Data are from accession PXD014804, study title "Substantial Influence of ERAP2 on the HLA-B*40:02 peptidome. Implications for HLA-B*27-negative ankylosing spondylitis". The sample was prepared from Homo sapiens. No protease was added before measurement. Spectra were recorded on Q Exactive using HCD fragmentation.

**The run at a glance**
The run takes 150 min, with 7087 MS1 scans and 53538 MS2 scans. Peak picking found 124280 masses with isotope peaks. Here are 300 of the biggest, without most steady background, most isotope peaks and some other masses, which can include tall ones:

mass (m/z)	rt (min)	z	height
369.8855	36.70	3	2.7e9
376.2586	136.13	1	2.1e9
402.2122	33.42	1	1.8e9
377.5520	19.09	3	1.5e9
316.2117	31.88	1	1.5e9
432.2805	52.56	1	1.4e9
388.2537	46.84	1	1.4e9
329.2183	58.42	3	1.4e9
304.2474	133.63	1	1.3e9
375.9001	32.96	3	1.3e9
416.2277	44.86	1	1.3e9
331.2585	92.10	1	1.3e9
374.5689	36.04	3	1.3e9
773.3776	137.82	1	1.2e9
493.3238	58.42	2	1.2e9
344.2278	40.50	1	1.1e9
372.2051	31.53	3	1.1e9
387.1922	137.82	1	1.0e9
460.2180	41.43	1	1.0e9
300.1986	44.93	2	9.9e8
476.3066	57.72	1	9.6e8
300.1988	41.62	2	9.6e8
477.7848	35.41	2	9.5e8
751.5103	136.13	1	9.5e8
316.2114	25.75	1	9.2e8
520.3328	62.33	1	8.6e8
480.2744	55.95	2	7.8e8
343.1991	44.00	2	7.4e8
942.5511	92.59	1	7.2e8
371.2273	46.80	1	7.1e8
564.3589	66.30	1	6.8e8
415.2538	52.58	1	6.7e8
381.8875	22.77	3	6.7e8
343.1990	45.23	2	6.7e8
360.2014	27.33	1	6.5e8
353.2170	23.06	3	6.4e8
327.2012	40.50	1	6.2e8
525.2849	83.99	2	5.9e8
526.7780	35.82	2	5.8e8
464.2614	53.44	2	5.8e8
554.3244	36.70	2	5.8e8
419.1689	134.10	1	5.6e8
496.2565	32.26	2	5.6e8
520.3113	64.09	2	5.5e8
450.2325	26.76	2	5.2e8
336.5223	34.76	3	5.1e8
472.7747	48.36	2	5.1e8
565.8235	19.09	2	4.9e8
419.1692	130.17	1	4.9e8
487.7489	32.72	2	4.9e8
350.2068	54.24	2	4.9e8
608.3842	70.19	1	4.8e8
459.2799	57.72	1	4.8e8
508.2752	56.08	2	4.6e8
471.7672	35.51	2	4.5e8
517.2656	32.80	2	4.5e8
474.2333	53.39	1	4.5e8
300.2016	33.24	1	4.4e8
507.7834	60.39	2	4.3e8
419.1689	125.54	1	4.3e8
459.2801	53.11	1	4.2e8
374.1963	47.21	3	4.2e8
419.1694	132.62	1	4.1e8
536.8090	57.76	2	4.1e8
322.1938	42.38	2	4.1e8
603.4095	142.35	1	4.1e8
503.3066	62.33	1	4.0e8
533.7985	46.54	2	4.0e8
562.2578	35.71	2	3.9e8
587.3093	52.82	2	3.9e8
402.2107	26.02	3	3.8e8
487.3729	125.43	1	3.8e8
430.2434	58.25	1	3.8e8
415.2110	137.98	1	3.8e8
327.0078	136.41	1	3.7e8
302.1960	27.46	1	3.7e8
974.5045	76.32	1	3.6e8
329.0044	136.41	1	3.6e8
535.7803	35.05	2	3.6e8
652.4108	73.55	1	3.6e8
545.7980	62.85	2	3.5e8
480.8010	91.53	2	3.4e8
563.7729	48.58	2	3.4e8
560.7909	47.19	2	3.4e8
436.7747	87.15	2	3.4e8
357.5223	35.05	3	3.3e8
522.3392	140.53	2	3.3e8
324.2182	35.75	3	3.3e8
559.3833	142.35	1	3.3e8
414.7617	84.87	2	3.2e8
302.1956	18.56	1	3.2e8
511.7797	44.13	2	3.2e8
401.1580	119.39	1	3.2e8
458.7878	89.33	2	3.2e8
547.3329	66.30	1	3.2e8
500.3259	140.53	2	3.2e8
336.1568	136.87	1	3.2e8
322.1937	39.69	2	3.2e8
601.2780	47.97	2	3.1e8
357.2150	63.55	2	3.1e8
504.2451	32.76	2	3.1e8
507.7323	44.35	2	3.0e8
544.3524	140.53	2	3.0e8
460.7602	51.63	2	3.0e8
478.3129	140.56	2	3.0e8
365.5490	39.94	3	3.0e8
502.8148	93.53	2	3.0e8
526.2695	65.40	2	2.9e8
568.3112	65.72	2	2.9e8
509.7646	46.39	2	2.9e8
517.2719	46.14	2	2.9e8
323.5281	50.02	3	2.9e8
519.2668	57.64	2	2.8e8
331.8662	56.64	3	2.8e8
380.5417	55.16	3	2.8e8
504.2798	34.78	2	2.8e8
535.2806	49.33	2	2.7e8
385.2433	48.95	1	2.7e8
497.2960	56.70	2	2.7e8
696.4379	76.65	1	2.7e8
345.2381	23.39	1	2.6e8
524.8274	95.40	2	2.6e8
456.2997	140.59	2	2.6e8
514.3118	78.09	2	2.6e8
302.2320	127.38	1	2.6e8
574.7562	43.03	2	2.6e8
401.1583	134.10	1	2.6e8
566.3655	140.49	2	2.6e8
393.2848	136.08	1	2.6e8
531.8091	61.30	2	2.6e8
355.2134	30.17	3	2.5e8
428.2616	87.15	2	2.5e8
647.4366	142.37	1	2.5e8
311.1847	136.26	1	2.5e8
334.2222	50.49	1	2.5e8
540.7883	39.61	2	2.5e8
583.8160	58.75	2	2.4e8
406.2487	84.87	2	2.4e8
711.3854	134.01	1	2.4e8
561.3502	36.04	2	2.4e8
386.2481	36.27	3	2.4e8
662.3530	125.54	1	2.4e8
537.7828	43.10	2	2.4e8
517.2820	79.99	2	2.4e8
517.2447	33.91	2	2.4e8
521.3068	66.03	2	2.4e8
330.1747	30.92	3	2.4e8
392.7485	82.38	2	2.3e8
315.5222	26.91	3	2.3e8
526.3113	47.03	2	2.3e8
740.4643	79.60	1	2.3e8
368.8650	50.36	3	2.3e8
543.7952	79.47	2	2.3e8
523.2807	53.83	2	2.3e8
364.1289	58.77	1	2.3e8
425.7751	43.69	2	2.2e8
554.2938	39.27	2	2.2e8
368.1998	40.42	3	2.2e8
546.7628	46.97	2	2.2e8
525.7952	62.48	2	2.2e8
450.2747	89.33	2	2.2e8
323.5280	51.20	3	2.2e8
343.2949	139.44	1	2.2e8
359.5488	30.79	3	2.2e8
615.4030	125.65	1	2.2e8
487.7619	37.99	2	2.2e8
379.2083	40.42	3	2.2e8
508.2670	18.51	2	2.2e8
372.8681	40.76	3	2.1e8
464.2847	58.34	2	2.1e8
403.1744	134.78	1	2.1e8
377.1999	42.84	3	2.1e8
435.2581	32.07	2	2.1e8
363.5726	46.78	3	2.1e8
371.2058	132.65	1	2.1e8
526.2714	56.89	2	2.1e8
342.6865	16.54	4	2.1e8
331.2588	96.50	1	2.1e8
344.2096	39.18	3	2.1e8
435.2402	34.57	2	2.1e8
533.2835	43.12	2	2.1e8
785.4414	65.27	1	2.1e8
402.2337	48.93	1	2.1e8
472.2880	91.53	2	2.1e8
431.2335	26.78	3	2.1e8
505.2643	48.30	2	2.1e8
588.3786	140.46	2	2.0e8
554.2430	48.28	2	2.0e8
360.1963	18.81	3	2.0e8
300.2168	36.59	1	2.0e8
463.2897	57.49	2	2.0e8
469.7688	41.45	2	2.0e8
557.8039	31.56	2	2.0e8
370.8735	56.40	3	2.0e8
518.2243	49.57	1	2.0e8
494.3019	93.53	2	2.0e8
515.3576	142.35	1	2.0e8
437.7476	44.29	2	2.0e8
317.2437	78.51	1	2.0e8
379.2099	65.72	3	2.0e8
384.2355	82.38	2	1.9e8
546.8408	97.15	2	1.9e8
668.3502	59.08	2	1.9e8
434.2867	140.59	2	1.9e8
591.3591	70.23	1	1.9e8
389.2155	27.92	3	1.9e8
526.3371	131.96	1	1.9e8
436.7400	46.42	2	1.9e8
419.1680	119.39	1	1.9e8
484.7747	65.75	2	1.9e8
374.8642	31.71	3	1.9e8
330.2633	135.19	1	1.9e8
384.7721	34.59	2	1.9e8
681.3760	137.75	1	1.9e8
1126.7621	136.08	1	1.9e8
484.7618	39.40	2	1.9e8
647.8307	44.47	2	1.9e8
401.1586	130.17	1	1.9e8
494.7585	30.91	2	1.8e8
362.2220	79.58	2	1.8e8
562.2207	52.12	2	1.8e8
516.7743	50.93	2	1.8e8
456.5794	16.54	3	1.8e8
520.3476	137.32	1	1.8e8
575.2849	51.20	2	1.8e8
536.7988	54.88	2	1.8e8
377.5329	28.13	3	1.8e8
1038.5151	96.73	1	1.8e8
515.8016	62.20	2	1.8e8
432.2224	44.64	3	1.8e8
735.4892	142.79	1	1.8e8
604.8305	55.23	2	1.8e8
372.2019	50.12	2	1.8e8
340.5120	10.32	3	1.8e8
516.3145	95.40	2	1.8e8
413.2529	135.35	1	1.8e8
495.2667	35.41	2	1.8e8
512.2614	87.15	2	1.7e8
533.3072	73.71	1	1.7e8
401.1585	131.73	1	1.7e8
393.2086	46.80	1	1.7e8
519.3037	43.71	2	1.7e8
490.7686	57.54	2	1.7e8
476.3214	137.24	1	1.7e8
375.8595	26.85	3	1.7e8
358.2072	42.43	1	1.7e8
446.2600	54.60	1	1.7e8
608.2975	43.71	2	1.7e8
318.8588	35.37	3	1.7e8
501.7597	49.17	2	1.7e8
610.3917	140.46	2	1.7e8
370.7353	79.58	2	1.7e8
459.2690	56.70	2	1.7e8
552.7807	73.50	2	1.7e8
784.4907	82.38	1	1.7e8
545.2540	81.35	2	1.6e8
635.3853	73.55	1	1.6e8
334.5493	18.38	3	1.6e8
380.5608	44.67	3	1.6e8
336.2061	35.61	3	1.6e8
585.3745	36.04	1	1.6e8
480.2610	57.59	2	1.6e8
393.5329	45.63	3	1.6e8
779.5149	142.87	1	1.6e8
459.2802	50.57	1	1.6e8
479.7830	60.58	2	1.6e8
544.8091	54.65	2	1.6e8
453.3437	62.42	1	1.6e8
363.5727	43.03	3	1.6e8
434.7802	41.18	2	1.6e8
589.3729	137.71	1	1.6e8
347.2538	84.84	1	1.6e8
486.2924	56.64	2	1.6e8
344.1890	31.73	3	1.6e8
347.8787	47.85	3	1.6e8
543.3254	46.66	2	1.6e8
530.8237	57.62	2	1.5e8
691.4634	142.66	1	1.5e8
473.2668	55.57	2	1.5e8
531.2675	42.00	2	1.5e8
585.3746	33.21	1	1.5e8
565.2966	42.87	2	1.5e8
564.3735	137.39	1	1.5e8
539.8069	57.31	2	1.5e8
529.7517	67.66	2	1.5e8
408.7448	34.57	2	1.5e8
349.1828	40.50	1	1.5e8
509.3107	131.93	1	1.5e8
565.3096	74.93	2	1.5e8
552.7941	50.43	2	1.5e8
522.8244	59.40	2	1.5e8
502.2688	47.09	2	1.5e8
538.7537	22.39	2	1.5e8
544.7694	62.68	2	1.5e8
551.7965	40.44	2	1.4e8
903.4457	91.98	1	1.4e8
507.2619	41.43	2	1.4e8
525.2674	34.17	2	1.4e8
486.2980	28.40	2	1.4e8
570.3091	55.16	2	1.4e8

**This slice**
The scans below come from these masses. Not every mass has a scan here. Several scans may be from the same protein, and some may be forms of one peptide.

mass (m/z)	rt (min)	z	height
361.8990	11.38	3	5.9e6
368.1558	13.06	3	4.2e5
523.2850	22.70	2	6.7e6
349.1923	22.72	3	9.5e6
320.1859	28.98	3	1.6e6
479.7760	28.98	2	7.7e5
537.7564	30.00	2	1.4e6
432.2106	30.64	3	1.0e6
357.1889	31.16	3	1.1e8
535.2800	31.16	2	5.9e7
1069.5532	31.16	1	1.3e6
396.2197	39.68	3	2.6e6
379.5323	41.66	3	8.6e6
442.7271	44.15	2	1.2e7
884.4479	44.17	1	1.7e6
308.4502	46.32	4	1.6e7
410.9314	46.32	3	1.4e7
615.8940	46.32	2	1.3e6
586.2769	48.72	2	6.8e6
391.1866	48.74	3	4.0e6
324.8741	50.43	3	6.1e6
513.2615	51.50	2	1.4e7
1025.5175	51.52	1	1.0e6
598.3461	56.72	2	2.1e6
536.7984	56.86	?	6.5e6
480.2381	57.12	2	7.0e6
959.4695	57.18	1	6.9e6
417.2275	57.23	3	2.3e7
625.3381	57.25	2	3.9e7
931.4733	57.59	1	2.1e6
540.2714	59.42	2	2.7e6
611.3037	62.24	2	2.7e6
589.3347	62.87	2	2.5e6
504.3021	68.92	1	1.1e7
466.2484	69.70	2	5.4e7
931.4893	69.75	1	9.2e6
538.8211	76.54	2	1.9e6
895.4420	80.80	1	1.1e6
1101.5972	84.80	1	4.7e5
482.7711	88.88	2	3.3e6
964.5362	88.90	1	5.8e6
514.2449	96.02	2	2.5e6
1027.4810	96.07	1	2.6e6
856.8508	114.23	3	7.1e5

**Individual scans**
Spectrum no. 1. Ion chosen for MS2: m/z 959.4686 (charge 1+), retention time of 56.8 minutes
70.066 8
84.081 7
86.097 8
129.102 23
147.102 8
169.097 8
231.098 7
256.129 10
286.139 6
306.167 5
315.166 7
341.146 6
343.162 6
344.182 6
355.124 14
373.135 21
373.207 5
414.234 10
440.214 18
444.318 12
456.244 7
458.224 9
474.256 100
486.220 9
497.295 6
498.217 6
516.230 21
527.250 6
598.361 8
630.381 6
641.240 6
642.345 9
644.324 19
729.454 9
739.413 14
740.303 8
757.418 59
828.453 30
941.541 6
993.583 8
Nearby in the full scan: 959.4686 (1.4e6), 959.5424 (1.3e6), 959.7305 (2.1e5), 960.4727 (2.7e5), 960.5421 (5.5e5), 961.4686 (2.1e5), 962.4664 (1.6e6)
Match: EENIPASSL, probability 90%
Fragment ions:
* 474.26 = y5
* 373.14 = b3
* 256.13 = int. PAS
* 458.22 = a4
* 486.22 = b4
* 70.07 = imm. P
* 86.10 = imm. L/I
* 456.24 = y5-18
* 231.10 = a2
* 343.16 = int. PASS
* 306.17 = y3
Another precursor seems to contribute: TEVGEKIAL, 1+, precursor 959.54. Ions: y4 444.32, b5 516.23, y6 630.38, b6 644.32, y7 729.45

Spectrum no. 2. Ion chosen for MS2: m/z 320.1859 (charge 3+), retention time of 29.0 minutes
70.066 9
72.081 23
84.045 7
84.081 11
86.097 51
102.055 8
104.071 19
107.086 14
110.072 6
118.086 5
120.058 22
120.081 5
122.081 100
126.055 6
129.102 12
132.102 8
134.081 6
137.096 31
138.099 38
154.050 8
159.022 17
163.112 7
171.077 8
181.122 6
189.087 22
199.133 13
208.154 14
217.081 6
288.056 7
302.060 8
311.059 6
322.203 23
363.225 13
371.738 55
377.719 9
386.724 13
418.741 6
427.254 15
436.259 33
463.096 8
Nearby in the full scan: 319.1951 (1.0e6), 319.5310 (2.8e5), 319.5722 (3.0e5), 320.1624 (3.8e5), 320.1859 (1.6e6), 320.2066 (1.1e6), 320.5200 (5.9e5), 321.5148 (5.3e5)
Match: SEQRAIRV, probability 90%
Fragment ions:
* 371.74 = y6(2+)
* 86.10 = imm. L/I
* 436.26 = y7(2+)
* 72.08 = imm. V
* 189.09 = a2
* 427.25 = y7-18(2+)
* 363.23 = y6-17(2+)
* 102.06 = imm. E
* 84.05 = imm. E-18
* 217.08 = b2
* 118.09 = y1

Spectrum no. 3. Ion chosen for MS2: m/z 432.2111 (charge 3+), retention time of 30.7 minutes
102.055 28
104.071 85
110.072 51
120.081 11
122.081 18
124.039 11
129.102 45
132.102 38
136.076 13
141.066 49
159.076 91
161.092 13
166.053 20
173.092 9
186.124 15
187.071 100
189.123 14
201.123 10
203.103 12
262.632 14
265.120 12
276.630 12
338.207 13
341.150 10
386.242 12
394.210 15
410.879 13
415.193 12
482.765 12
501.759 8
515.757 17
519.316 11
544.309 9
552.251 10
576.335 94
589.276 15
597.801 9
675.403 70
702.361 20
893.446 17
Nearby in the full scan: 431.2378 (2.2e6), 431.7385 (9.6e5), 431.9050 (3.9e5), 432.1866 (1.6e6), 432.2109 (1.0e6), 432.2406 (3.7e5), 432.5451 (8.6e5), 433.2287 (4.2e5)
Match: REEHELVHVM[Oxidation], probability 99%
Fragment ions:
* 110.07 = imm. H
* 102.06 = imm. E
* 166.05 = y1
* 893.45 = b7
* 515.76 = b8(2+)
* 410.88 = precursor-64(3+)
* 415.19 = b3
* 276.63 = b4(2+)
* 265.12 = y2
* 552.25 = b4
* 341.15 = b5(2+)
* 201.12 = y2-64

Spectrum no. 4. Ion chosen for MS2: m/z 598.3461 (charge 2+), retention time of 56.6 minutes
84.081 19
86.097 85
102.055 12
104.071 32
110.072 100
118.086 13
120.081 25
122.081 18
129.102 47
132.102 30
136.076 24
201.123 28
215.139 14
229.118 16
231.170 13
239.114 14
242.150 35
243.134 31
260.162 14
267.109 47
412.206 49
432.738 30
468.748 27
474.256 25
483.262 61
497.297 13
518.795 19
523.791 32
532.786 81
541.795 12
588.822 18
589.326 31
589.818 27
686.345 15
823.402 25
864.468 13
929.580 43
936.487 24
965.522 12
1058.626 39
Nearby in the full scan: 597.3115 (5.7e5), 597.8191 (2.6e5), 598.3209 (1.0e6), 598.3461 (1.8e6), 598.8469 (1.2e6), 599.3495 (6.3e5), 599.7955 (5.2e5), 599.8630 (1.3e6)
Match: HEQSRIITVL, probability 99%
Fragment ions:
* 110.07 = imm. H
* 86.10 = imm. L/I
* 483.26 = b8(2+)
* 267.11 = b2
* 929.58 = y8
* 1058.63 = y9
* 523.79 = b9-18(2+)
* 132.10 = y1
* 432.74 = b7(2+)
* 201.12 = int. TV
* 474.26 = b8-18(2+)
* 239.11 = a2
* 215.14 = int. IT
* 864.47 = b7
* 231.17 = y2
* 102.06 = imm. E
* 965.52 = b8

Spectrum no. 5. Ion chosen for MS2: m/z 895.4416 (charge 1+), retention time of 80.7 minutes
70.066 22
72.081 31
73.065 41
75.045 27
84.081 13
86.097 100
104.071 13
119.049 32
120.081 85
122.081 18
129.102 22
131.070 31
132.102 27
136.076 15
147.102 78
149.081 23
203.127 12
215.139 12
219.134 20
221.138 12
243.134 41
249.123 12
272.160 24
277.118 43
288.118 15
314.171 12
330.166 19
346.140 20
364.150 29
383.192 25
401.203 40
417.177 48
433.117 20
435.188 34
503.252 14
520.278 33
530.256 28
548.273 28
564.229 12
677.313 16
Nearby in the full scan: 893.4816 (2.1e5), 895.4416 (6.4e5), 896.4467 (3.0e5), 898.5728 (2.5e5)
Match: FESALESL, probability 99%
Fragment ions:
* 86.10 = imm. L/I
* 120.08 = imm. F
* 417.18 = b4-18
* 277.12 = b2
* 243.13 = int. LE
* 401.20 = int. ESAL
* 435.19 = b4
* 520.28 = a5
* 364.15 = b3
* 548.27 = b5
* 530.26 = b5-18
* 132.10 = y1
* 272.16 = int. SAL
* 219.13 = y2
* 330.17 = y3-18
* 677.31 = b6
* 288.12 = int. ESA
* 314.17 = int. ALE
* 249.12 = a2
* 215.14 = int. LE-28

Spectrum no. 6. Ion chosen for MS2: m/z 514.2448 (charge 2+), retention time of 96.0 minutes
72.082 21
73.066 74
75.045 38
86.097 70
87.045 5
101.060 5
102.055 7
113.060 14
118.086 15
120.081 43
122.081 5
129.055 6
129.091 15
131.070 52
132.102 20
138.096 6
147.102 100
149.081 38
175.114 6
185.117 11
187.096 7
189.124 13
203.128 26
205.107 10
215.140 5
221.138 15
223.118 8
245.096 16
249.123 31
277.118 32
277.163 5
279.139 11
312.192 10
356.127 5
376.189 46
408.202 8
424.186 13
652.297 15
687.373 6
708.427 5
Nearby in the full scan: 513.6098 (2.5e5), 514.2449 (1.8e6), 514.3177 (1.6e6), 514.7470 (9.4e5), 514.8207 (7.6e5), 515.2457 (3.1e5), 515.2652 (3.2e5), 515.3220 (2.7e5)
Match: FEFVEPM[Oxidation]L, probability 99%
Fragment ions:
* 86.10 = imm. L/I
* 376.19 = y3
* 120.08 = imm. F
* 277.12 = b2
* 249.12 = a2
* 72.08 = imm. V
* 132.10 = y1
* 652.30 = b5
* 424.19 = b3
* 279.14 = y2
* 312.19 = y3-64
* 102.06 = imm. E
* 687.37 = y6-64
* 215.14 = y2-64

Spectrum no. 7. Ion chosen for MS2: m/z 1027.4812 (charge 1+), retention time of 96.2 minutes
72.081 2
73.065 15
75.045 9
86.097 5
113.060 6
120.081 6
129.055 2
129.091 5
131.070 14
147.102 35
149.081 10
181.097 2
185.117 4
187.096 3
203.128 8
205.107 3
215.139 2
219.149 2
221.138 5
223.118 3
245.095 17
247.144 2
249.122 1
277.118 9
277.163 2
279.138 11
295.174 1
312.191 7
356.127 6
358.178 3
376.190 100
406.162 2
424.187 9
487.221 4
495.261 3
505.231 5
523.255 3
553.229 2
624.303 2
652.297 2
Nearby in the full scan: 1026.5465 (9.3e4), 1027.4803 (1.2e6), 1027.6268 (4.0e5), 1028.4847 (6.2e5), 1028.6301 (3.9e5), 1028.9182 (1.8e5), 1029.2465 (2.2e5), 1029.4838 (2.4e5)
The same neutral mass as scan 6, at another charge and at about the same time. Recurring here: that scan's b2, b3, b5, y2 and y3.
Match: FEFVEPM[Oxidation]L, probability 99%
Fragment ions:
* 376.19 = y3
* 245.10 = int. PM[Oxidation]
* 279.14 = y2
* 277.12 = b2
* 424.19 = b3
* 312.19 = y3-64
* 120.08 = imm. F
* 505.23 = y4
* 86.10 = imm. L/I
* 487.22 = y4-18
* 523.26 = b4
* 358.18 = y3-18
* 495.26 = a4
* 247.14 = int. FV
* 652.30 = b5
* 72.08 = imm. V
* 215.14 = y2-64
* 219.15 = int. FV-28
* 624.30 = a5
* 249.12 = a2

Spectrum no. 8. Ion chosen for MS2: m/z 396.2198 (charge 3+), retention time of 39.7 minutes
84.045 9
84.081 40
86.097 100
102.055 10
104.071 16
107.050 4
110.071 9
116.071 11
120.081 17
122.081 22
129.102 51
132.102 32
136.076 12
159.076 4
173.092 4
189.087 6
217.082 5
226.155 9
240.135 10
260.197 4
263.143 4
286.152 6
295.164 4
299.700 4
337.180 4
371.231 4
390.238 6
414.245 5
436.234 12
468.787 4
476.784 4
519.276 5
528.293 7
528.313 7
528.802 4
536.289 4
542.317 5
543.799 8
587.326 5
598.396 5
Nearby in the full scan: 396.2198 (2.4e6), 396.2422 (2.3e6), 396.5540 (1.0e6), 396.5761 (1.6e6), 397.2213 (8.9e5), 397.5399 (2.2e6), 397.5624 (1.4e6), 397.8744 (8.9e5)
Match: not identified

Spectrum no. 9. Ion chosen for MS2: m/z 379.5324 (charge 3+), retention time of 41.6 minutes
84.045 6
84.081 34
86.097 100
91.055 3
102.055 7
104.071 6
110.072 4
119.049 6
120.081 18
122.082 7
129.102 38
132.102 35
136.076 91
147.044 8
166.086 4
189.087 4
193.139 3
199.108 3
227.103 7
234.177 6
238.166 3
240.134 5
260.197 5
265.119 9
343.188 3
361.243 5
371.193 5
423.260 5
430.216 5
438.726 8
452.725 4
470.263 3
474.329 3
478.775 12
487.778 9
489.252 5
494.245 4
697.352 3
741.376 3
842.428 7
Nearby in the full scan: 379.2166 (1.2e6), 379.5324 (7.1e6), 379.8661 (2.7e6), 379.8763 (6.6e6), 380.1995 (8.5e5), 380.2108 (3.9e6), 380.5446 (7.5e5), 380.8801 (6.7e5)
Match: KEKEPEYTL, probability 90%
Fragment ions:
* 86.10 = imm. L/I
* 136.08 = imm. Y
* 132.10 = y1
* 84.08 = imm. K-17
* 265.12 = int. YT
* 102.06 = imm. E
* 227.10 = int. EP
* 84.05 = imm. E-18
* 371.19 = b6(2+)
* 240.13 = b2-18
* 452.73 = b7(2+)
* 494.25 = b8-18(2+)
* 741.38 = b6
* 199.11 = int. EP-28

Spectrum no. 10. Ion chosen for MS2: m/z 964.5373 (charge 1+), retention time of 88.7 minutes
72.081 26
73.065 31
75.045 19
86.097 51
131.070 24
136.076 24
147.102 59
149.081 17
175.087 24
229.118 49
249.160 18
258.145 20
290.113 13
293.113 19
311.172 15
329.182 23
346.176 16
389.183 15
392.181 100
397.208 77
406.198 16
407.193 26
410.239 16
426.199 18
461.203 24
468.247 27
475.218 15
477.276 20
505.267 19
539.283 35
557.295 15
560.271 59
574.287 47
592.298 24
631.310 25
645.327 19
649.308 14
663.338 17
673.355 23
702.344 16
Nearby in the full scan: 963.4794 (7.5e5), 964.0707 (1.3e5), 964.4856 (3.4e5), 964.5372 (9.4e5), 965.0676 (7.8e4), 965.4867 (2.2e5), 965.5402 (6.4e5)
Match: VEYISVAAL, probability 98%
Fragment ions:
* 392.18 = b3
* 86.10 = imm. L/I
* 229.12 = b2
* 574.29 = b5-18
* 72.08 = imm. V
* 136.08 = imm. Y
* 592.30 = b5
* 673.36 = b6-18
* 329.18 = int. SVAA
* 258.15 = int. SVA
* 505.27 = b4
* 406.20 = int. EYI

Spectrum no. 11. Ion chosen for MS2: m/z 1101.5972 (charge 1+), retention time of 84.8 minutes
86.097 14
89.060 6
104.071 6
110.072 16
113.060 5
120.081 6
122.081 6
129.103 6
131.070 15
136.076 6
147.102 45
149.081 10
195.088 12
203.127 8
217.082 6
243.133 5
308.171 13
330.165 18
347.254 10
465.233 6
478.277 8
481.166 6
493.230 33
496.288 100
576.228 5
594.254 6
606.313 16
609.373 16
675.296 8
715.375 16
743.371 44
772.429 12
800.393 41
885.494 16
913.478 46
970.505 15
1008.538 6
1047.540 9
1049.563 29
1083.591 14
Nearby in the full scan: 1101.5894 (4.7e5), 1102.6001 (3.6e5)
Match: SEIYIHGLGL, probability 99%
Fragment ions:
* 496.29 = y5
* 913.48 = b8
* 743.37 = b6
* 800.39 = b7
* 493.23 = b4
* 330.17 = b3
* 110.07 = imm. H
* 606.31 = b5
* 715.38 = a6
* 609.37 = y6
* 970.51 = b9
* 86.10 = imm. L/I
* 1083.59 = precursor-18
* 308.17 = int. IHG
* 772.43 = y7
* 195.09 = int. HG
* 465.23 = a4
* 136.08 = imm. Y
* 217.08 = b2
* 243.13 = int. EI

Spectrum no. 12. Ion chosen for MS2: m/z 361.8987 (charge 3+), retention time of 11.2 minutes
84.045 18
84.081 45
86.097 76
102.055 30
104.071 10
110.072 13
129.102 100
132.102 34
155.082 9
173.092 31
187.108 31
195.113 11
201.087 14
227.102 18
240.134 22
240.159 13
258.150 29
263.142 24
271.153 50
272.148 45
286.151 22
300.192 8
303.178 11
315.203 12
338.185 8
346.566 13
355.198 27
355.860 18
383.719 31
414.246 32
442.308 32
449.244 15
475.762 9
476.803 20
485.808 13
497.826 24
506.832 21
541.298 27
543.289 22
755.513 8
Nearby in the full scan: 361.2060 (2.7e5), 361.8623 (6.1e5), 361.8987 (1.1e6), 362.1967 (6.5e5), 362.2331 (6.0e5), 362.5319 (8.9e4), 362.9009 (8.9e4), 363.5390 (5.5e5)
Match: AEKKAKKPAL, probability 90%
Fragment ions:
* 86.10 = imm. L/I
* 84.08 = imm. K-17
* 132.10 = y1
* 442.31 = y8(2+)
* 173.09 = a2
* 102.06 = imm. E
* 497.83 = y9-18(2+)
* 506.83 = y9(2+)
* 476.80 = b9(2+)
* 84.05 = imm. E-18
* 201.09 = b2
* 300.19 = y3
* 755.51 = y7
Another precursor seems to contribute: REKEPEKPA, 3+, precursor 361.86. Ions: y2 187.11, b2 286.15, y3 315.20, b3 414.25, y5 541.30, b4 543.29

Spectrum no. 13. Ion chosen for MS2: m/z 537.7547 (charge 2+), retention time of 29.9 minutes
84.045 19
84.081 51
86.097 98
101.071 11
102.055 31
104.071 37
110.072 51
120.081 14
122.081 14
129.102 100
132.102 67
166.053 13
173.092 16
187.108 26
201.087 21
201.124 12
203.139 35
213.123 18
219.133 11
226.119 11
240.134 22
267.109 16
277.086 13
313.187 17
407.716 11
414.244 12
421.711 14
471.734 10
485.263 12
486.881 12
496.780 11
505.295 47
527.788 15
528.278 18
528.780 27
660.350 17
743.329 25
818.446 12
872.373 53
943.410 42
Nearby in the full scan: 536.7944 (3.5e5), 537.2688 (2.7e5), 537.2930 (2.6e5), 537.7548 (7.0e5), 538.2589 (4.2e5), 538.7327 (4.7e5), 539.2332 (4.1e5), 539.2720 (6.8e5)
Match: AEREQEEAI, probability 95%
Fragment ions:
* 86.10 = imm. L/I
* 132.10 = y1
* 872.37 = b7
* 943.41 = b8
* 203.14 = y2
* 102.06 = imm. E
* 743.33 = b6
* 201.09 = b2
* 84.05 = imm. E-18
* 173.09 = a2
* 101.07 = imm. Q

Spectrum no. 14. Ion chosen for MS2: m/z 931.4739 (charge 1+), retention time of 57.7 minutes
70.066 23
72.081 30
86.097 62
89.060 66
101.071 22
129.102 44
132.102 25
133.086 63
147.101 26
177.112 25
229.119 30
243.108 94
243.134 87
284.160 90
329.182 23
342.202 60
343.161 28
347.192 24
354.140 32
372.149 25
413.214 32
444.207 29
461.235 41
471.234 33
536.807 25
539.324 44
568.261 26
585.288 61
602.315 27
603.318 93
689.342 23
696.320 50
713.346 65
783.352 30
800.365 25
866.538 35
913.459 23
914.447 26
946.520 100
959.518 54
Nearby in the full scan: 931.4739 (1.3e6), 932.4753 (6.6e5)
Match: LEVENQSL, probability 99%
Fragment ions:
* 243.13 = b2
* 713.35 = b6
* 86.10 = imm. L/I
* 585.29 = b5
* 342.20 = b3
* 696.32 = b6-17
* 461.24 = y4
* 354.14 = int. ENQ-18
* 783.35 = b7-17
* 72.08 = imm. V
* 444.21 = y4-17
* 343.16 = int. VEN
* 914.45 = precursor-17
* 568.26 = b5-17
* 372.15 = int. ENQ
* 132.10 = y1
* 347.19 = y3
* 689.34 = y6
* 913.46 = precursor-18
* 329.18 = y3-18
* 101.07 = imm. Q

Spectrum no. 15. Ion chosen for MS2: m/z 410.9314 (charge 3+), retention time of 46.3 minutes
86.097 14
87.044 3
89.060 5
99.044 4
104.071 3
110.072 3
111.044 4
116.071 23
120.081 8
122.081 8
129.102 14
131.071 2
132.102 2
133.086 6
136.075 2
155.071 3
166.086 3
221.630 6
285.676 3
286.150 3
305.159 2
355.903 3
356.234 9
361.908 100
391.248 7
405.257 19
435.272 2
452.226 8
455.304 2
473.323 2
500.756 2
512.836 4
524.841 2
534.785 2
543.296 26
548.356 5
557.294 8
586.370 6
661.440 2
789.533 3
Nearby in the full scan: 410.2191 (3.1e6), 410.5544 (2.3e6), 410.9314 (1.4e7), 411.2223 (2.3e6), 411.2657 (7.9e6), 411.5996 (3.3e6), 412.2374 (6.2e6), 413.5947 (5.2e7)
Match: RERKILIRF, probability 99%
Fragment ions:
* 405.26 = precursor-17(3+)
* 86.10 = imm. L/I
* 120.08 = imm. F
* 221.63 = b3(2+)
* 548.36 = y4
* 166.09 = y1
* 285.68 = b4(2+)
* 789.53 = y6
* 286.15 = b2
* 661.44 = y5
* 435.27 = y3
* 305.16 = y2-17
* 473.32 = y7(2+)
* 455.30 = b7(2+)
* 524.84 = b8-17(2+)

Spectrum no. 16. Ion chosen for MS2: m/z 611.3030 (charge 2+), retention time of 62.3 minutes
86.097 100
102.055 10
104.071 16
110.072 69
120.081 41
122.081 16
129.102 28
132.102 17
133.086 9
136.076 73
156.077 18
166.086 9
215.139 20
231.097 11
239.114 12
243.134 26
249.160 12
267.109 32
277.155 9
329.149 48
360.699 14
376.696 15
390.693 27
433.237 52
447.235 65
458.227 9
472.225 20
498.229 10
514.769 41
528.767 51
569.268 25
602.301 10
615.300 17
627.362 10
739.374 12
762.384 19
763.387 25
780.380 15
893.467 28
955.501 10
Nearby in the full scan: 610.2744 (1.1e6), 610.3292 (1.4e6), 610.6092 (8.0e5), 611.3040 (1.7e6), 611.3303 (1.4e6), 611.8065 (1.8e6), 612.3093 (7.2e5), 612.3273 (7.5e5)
Match: HETKHFIYF, probability 90%
Fragment ions:
* 86.10 = imm. L/I
* 136.08 = imm. Y
* 110.07 = imm. H
* 447.24 = b7(2+)
* 528.77 = b8(2+)
* 329.15 = y2
* 120.08 = imm. F
* 267.11 = b2
* 893.47 = b7
* 390.69 = b6(2+)
* 615.30 = b5-18
* 780.38 = b6
* 239.11 = a2
* 249.16 = int. IY-28
* 231.10 = int. ET
* 102.06 = imm. E
* 955.50 = y7
* 602.30 = precursor-18(2+)
* 166.09 = y1
* 277.16 = int. IY

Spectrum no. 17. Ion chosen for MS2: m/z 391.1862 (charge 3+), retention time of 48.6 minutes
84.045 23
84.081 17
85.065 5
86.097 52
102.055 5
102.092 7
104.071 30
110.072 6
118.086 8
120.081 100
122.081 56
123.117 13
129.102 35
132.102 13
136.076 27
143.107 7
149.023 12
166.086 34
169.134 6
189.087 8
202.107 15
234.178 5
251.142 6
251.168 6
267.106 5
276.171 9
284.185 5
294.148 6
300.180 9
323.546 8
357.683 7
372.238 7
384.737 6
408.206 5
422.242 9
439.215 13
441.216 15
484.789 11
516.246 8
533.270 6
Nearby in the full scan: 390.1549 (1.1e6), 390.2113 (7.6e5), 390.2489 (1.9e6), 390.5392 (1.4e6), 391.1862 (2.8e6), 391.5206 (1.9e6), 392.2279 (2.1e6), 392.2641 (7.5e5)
Match: SEKHM[Oxidation]IYTF, probability 60%; or something else, probability 40%
Fragment ions:
* 120.08 = imm. F
* 86.10 = imm. L/I
* 166.09 = y1
* 136.08 = imm. Y
* 84.05 = imm. E-18
* 84.08 = imm. K-17
* 189.09 = a2
* 110.07 = imm. H
* 102.06 = imm. E

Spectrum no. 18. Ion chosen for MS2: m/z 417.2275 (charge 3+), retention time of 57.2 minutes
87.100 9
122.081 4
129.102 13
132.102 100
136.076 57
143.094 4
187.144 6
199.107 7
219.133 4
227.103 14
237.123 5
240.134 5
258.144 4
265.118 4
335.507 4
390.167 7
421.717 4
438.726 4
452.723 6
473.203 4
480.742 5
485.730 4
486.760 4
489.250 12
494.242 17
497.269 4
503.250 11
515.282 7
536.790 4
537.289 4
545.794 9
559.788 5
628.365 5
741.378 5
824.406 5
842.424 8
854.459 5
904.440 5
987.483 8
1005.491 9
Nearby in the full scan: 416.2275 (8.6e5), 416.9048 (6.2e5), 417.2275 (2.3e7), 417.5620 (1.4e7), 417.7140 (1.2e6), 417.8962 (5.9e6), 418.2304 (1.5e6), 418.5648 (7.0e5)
Against scan 9, this peptide measures about 113.09 Da heavier. The peaks in common include scan 9's b6, b7(2+) and y1.
Match: KEKEPEYTLL, probability 99%
Fragment ions:
* 132.10 = y1
* 136.08 = imm. Y
* 494.24 = b8-18(2+)
* 227.10 = int. EP
* 503.25 = b8(2+)
* 1005.49 = b8
* 987.48 = b8-18
* 390.17 = int. PEY
* 199.11 = int. EP-28
* 515.28 = b4
* 452.72 = b7(2+)
* 741.38 = b6
* 559.79 = b9(2+)
* 240.13 = b2-18
* 237.12 = int. YT-28
* 904.44 = b7
* 258.14 = b2
* 497.27 = b4-18
* 265.12 = int. YT

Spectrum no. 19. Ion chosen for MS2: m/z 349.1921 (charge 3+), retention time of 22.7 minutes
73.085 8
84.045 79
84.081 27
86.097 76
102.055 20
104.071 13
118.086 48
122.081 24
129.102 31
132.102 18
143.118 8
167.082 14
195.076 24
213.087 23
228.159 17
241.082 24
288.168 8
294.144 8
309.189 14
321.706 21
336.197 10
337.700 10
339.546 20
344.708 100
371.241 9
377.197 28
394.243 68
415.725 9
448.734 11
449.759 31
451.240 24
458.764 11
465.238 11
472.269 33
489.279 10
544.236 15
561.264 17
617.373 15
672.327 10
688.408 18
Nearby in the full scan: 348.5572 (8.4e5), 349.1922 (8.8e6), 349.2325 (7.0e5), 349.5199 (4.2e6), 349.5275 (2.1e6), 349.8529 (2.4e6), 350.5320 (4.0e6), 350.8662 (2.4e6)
Match: EEVAKRNSL, probability 99%
Fragment ions:
* 344.71 = y6(2+)
* 84.05 = imm. E-18
* 86.10 = imm. L/I
* 394.24 = y7(2+)
* 449.76 = y8-18(2+)
* 84.08 = imm. K-17
* 241.08 = b2-18
* 102.06 = a1
* 132.10 = y1
* 688.41 = y6
* 617.37 = y5
* 309.19 = y5(2+)
* 458.76 = y8(2+)
* 448.73 = b8-18(2+)
* 489.28 = y4
* 336.20 = y6-17(2+)

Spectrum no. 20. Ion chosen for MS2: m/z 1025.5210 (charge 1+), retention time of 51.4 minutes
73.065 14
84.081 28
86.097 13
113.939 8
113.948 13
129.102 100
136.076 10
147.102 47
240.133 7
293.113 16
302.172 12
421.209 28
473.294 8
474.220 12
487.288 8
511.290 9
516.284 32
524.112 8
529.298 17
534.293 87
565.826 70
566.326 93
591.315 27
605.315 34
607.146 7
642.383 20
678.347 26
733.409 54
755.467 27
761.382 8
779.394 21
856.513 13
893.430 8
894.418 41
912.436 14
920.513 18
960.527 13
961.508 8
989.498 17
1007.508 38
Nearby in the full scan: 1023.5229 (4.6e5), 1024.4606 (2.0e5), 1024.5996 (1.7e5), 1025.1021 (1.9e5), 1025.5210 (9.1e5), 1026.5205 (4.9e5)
Match: YEKLGSTDL, probability 90%
Fragment ions:
* 534.29 = b4
* 733.41 = y7
* 894.42 = b8
* 1007.51 = precursor-18
* 605.32 = y6
* 516.28 = b4-18
* 84.08 = imm. K-17
* 421.21 = b3
* 591.32 = b5
* 678.35 = b6
* 779.39 = b7
* 293.11 = b2
* 86.10 = imm. L/I
* 474.22 = y5-18
* 136.08 = imm. Y
* 761.38 = b7-18

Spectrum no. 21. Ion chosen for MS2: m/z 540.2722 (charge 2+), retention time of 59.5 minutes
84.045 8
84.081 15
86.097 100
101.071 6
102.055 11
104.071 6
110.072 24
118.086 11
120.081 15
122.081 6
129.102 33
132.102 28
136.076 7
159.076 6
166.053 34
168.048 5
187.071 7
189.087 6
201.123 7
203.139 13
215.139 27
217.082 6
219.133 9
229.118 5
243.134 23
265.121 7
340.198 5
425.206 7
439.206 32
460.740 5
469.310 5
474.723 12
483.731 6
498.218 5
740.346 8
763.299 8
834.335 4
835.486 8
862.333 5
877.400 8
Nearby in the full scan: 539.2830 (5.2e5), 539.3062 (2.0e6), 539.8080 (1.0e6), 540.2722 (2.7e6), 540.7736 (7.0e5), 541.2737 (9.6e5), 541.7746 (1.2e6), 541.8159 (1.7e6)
Match: no peptide assigned

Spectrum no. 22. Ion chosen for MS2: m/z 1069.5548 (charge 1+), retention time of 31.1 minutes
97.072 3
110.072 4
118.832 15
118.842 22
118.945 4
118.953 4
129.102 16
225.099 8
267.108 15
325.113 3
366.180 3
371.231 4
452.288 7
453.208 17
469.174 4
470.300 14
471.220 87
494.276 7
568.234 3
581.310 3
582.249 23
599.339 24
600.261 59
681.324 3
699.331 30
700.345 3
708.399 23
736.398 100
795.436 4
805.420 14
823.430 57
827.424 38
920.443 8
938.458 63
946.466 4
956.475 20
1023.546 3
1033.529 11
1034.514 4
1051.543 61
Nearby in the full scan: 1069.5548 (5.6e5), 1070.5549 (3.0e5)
Match: IEKVEHSDL, probability 99%
Fragment ions:
* 736.40 = b6
* 471.22 = y4
* 938.46 = b8
* 1051.54 = precursor-18
* 600.26 = y5
* 823.43 = b7
* 827.42 = y7
* 699.33 = y6
* 599.34 = b5
* 708.40 = a6
* 582.25 = y5-18
* 956.48 = y8
* 453.21 = y4-18
* 267.11 = int. EH
* 470.30 = b4
* 805.42 = b7-18
* 225.10 = int. HS
* 920.44 = b8-18
* 452.29 = b4-18
* 371.23 = b3
* 795.44 = a7
* 110.07 = imm. H
* 366.18 = int. VEH
* 681.32 = y6-18

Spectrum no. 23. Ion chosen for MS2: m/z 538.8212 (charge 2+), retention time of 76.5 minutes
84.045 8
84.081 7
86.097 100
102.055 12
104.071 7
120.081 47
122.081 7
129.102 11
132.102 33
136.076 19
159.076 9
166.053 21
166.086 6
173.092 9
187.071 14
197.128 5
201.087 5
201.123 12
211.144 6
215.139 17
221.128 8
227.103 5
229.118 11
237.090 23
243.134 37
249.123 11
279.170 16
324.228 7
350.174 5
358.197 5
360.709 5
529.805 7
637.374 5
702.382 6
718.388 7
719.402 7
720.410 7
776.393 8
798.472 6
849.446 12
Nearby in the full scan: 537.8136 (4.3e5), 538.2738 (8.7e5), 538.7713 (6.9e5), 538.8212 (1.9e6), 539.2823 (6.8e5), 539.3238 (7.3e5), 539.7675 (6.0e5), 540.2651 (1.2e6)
Match: LEKQVVTFL, probability 60%; or something else, probability 40%
Fragment ions:
* 86.10 = imm. L/I
* 120.08 = imm. F
* 243.13 = b2
* 132.10 = y1
* 215.14 = a2
* 279.17 = y2
* 102.06 = imm. E
* 201.12 = int. VT
* 249.12 = int. TF
* 221.13 = int. TF-28
* 84.05 = imm. E-18
* 84.08 = imm. K-17
* 798.47 = b7

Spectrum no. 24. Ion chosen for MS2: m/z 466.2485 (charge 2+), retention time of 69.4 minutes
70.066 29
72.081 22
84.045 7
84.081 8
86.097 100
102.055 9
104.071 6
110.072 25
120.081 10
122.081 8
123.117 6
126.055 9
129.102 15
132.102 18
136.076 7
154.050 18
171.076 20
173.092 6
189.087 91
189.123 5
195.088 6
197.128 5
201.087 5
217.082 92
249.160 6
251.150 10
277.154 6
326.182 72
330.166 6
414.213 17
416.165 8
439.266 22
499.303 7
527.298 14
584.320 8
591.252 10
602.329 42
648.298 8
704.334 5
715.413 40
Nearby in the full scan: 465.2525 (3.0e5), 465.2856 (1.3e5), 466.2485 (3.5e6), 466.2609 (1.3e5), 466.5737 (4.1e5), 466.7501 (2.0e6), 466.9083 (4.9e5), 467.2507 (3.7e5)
Against scan 11, the neutral mass is about 170.11 Da lighter. Shared peaks include that scan's b2 and b3. Moved by the same mass: that scan's y5 to 326.18 (y3 here), y6 to 439.27 (y4 here), y7 to 602.33 (y5 here).
Match: SEIYIHGL, probability 99%
Fragment ions:
* 86.10 = imm. L/I
* 217.08 = b2
* 189.09 = a2
* 326.18 = y3
* 602.33 = y5
* 715.41 = y6
* 110.07 = imm. H
* 439.27 = y4
* 132.10 = y1
* 414.21 = int. YIH
* 527.30 = int. IYIH
* 251.15 = int. IH
* 102.06 = imm. E
* 136.08 = imm. Y
* 84.05 = imm. E-18
* 277.15 = int. IY
* 330.17 = b3
* 195.09 = int. HG
* 249.16 = int. IY-28
* 189.12 = y2

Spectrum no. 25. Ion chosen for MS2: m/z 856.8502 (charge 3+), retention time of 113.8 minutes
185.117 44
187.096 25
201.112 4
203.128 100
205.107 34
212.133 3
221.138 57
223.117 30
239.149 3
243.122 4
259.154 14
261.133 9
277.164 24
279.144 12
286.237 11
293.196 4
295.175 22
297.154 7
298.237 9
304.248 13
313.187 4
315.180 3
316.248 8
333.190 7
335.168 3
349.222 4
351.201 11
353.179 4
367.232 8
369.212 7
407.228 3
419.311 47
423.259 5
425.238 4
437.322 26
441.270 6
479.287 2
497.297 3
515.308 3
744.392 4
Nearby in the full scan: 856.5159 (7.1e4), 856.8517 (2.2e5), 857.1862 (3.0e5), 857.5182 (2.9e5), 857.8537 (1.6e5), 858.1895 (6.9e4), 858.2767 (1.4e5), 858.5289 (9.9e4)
Match: none found

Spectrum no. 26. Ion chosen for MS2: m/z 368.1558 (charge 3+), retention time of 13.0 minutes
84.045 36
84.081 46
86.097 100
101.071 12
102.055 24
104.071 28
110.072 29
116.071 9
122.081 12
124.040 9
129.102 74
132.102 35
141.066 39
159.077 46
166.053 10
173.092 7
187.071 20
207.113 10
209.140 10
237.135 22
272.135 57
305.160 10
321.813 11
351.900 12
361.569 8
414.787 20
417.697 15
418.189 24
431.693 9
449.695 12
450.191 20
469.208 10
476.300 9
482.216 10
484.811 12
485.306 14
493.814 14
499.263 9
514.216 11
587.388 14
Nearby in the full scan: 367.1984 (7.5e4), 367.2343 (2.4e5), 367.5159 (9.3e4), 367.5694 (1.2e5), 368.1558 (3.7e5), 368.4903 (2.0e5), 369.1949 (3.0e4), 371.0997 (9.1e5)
Match: GEQDHRVDM[Oxidation], probability 35%; or GFGGGGYGGGYGP, probability 10%; or something else, probability 55%
The evidence is split between these peptides.
Fragment ions for the leading candidate:
* 159.08 = a2
* 84.05 = imm. E-18
* 110.07 = imm. H
* 102.06 = imm. E
* 450.19 = y7-17(2+)
* 187.07 = b2
* 101.07 = imm. Q
* 449.70 = y7-18(2+)
* 514.22 = y8-18(2+)
* 166.05 = y1
* 469.21 = b8(2+)

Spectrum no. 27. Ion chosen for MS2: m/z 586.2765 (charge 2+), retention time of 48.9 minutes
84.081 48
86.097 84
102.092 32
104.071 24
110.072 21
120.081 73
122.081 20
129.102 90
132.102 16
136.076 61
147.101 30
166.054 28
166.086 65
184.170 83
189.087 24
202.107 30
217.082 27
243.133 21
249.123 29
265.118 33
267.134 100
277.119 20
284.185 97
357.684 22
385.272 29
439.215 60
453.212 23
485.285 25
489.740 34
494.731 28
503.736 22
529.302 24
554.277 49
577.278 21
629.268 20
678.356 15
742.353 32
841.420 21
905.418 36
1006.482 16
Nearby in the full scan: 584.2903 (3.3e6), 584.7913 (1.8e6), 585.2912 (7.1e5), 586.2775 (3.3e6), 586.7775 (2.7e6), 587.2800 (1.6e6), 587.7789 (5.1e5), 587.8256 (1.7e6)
Match: SEKHM[Oxidation]IYTF, probability 99%
Fragment ions:
* 267.13 = y2
* 86.10 = imm. L/I
* 120.08 = imm. F
* 166.09 = y1
* 136.08 = imm. Y
* 554.28 = precursor-64(2+)
* 84.08 = imm. K-17
* 905.42 = b7
* 265.12 = int. YT
* 742.35 = b6
* 249.12 = y2-18
* 494.73 = b8-18(2+)
* 217.08 = b2
* 189.09 = a2
* 453.21 = b7(2+)
* 503.74 = b8(2+)
* 841.42 = b7-64
* 110.07 = imm. H
* 629.27 = b5
* 678.36 = b6-64

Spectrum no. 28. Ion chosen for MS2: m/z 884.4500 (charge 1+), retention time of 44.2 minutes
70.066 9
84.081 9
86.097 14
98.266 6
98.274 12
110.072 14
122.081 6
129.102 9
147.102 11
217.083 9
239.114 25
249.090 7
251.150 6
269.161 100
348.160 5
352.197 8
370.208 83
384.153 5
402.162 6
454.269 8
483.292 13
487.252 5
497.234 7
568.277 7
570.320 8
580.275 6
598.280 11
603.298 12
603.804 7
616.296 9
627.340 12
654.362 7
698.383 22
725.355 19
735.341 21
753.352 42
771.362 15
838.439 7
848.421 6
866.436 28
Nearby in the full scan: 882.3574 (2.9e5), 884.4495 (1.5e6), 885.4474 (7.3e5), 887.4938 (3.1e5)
Match: GEAGSITHL, probability 99%
Fragment ions:
* 269.16 = y2
* 370.21 = y3
* 753.35 = b8
* 866.44 = precursor-18
* 239.11 = int. TH
* 698.38 = y7
* 735.34 = b8-18
* 725.36 = a8
* 110.07 = imm. H
* 86.10 = imm. L/I
* 483.29 = y4
* 627.34 = y6
* 598.28 = b7-18
* 616.30 = b7
* 352.20 = y3-18
* 570.32 = y5
* 497.23 = b6-18
* 402.16 = b5
* 251.15 = y2-18
* 384.15 = b5-18

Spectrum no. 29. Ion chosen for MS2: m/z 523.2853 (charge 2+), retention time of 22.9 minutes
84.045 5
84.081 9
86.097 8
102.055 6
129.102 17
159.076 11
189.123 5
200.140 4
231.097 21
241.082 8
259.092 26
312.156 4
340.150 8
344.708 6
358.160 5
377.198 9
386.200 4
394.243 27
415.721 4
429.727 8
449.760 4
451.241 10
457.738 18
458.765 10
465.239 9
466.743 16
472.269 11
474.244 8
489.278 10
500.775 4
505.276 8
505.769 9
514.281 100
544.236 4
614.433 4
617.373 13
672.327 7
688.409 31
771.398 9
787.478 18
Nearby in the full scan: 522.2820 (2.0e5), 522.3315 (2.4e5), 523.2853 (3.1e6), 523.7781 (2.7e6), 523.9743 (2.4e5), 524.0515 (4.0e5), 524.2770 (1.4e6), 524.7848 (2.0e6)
The same neutral mass as scan 19, at another charge and at about the same time. The peaks in common include scan 19's y4, y5, y6, y6(2+), y7(2+) and y8(2+).
Match: EEVAKRNSL, probability 99%
Fragment ions:
* 514.28 = precursor-18(2+)
* 688.41 = y6
* 394.24 = y7(2+)
* 259.09 = b2
* 231.10 = a2
* 457.74 = b8(2+)
* 787.48 = y7
* 617.37 = y5
* 458.77 = y8(2+)
* 489.28 = y4
* 84.08 = imm. K-17
* 241.08 = b2-18
* 86.10 = imm. L/I
* 340.15 = b3-18
* 102.06 = a1
* 344.71 = y6(2+)
* 358.16 = b3
* 84.05 = imm. E-18
* 200.14 = int. AK
* 449.76 = y8-18(2+)

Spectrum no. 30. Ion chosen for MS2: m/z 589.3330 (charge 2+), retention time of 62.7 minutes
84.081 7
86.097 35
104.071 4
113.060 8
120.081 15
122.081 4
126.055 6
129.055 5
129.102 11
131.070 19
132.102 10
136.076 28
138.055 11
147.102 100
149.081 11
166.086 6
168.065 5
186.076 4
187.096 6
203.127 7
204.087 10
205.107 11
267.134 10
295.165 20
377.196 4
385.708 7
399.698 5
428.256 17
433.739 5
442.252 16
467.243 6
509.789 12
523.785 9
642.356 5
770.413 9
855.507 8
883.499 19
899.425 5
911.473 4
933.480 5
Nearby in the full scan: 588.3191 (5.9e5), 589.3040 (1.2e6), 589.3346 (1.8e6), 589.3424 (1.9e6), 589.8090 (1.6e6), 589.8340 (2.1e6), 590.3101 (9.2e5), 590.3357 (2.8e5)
Match: KERLDQIYL, probability 98%
Fragment ions:
* 86.10 = imm. L/I
* 136.08 = imm. Y
* 295.17 = y2
* 883.50 = b7
* 442.25 = b7(2+)
* 132.10 = y1
* 523.79 = b8(2+)
* 770.41 = b6
* 855.51 = a7
* 84.08 = imm. K-17
* 385.71 = b6(2+)
* 642.36 = b5
* 433.74 = b7-17(2+)
* 377.20 = b6-17(2+)

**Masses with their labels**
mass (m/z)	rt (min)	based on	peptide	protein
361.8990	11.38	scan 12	AEKKAKKPAL	EEF1D
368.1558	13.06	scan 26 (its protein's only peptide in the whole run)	GEQDHRVDM[Oxidation] (only a guess)	BNIP2, if the peptide is right (rests on one peptide)
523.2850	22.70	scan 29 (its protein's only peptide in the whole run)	EEVAKRNSL	CYB5B (rests on one peptide)
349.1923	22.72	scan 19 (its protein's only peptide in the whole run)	EEVAKRNSL	CYB5B (rests on one peptide)
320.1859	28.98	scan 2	SEQRAIRV	STX18
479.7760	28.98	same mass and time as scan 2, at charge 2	SEQRAIRV	STX18
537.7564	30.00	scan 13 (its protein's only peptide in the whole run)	AEREQEEAI	TMEM106C (rests on one peptide)
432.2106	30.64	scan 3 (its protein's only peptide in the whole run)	REEHELVHVM[Oxidation]	FSBP (rests on one peptide)
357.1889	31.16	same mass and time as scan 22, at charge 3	IEKVEHSDL	B2M
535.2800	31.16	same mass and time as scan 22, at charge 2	IEKVEHSDL	B2M
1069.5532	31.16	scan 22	IEKVEHSDL	B2M
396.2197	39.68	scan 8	no label	-
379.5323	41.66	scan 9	KEKEPEYTL	STAU1
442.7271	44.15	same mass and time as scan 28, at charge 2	GEAGSITHL	AMPD3
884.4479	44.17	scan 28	GEAGSITHL	AMPD3
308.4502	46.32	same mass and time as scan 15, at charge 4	RERKILIRF	PHACTR1
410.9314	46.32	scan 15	RERKILIRF	PHACTR1
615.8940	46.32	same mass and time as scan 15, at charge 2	RERKILIRF	PHACTR1
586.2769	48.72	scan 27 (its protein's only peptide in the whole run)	SEKHM[Oxidation]IYTF	MKLN1 (rests on one peptide)
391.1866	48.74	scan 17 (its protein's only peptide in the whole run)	SEKHM[Oxidation]IYTF (uncertain)	MKLN1, if the peptide is right (rests on one peptide)
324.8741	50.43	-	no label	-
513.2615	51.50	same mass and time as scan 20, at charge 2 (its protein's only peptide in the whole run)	YEKLGSTDL	ATP13A1 (rests on one peptide)
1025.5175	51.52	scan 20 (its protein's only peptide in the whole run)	YEKLGSTDL	ATP13A1 (rests on one peptide)
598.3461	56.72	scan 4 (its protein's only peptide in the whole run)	HEQSRIITVL	PAFAH2 (rests on one peptide)
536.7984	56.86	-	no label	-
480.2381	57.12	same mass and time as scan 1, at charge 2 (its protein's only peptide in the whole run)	EENIPASSL	INTS6 (rests on one peptide)
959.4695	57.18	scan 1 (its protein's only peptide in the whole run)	EENIPASSL	INTS6 (rests on one peptide)
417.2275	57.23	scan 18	KEKEPEYTLL	STAU1
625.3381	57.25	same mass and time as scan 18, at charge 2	KEKEPEYTLL	STAU1
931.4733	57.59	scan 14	LEVENQSL	EEF1D
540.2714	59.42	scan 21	no label	-
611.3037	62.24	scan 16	HETKHFIYF	DYNLL1 (or a close relative)
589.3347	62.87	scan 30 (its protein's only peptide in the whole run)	KERLDQIYL	EP400 (rests on one peptide)
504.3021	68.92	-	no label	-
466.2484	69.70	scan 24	SEIYIHGL	POP7
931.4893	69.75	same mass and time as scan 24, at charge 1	SEIYIHGL	POP7
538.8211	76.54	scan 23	LEKQVVTFL (uncertain)	TTC27, if the peptide is right
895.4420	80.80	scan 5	FESALESL	BRIP1
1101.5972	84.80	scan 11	SEIYIHGLGL	POP7
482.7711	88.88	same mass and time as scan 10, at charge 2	VEYISVAAL	SLC25A32
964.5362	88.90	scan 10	VEYISVAAL	SLC25A32
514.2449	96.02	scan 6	FEFVEPM[Oxidation]L	ARHGAP10
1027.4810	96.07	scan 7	FEFVEPM[Oxidation]L	ARHGAP10
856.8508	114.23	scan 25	no label	-

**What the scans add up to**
- Scans 9 and 18: 2 peptides of Double-stranded RNA-binding protein Staufen homolog 1 (STAU1, O95793). These scans cover residues 299-308 of its 577 residues.
- Scans 11 and 24: 2 peptides of Ribonuclease P protein subunit p20 (POP7, O75817). These scans cover residues 67-76 of its 140 residues.
- Scans 12 and 14: 2 peptides of Elongation factor 1-delta (EEF1D, P29692). These scans cover residues 87-94 and 183-192 of its 281 residues.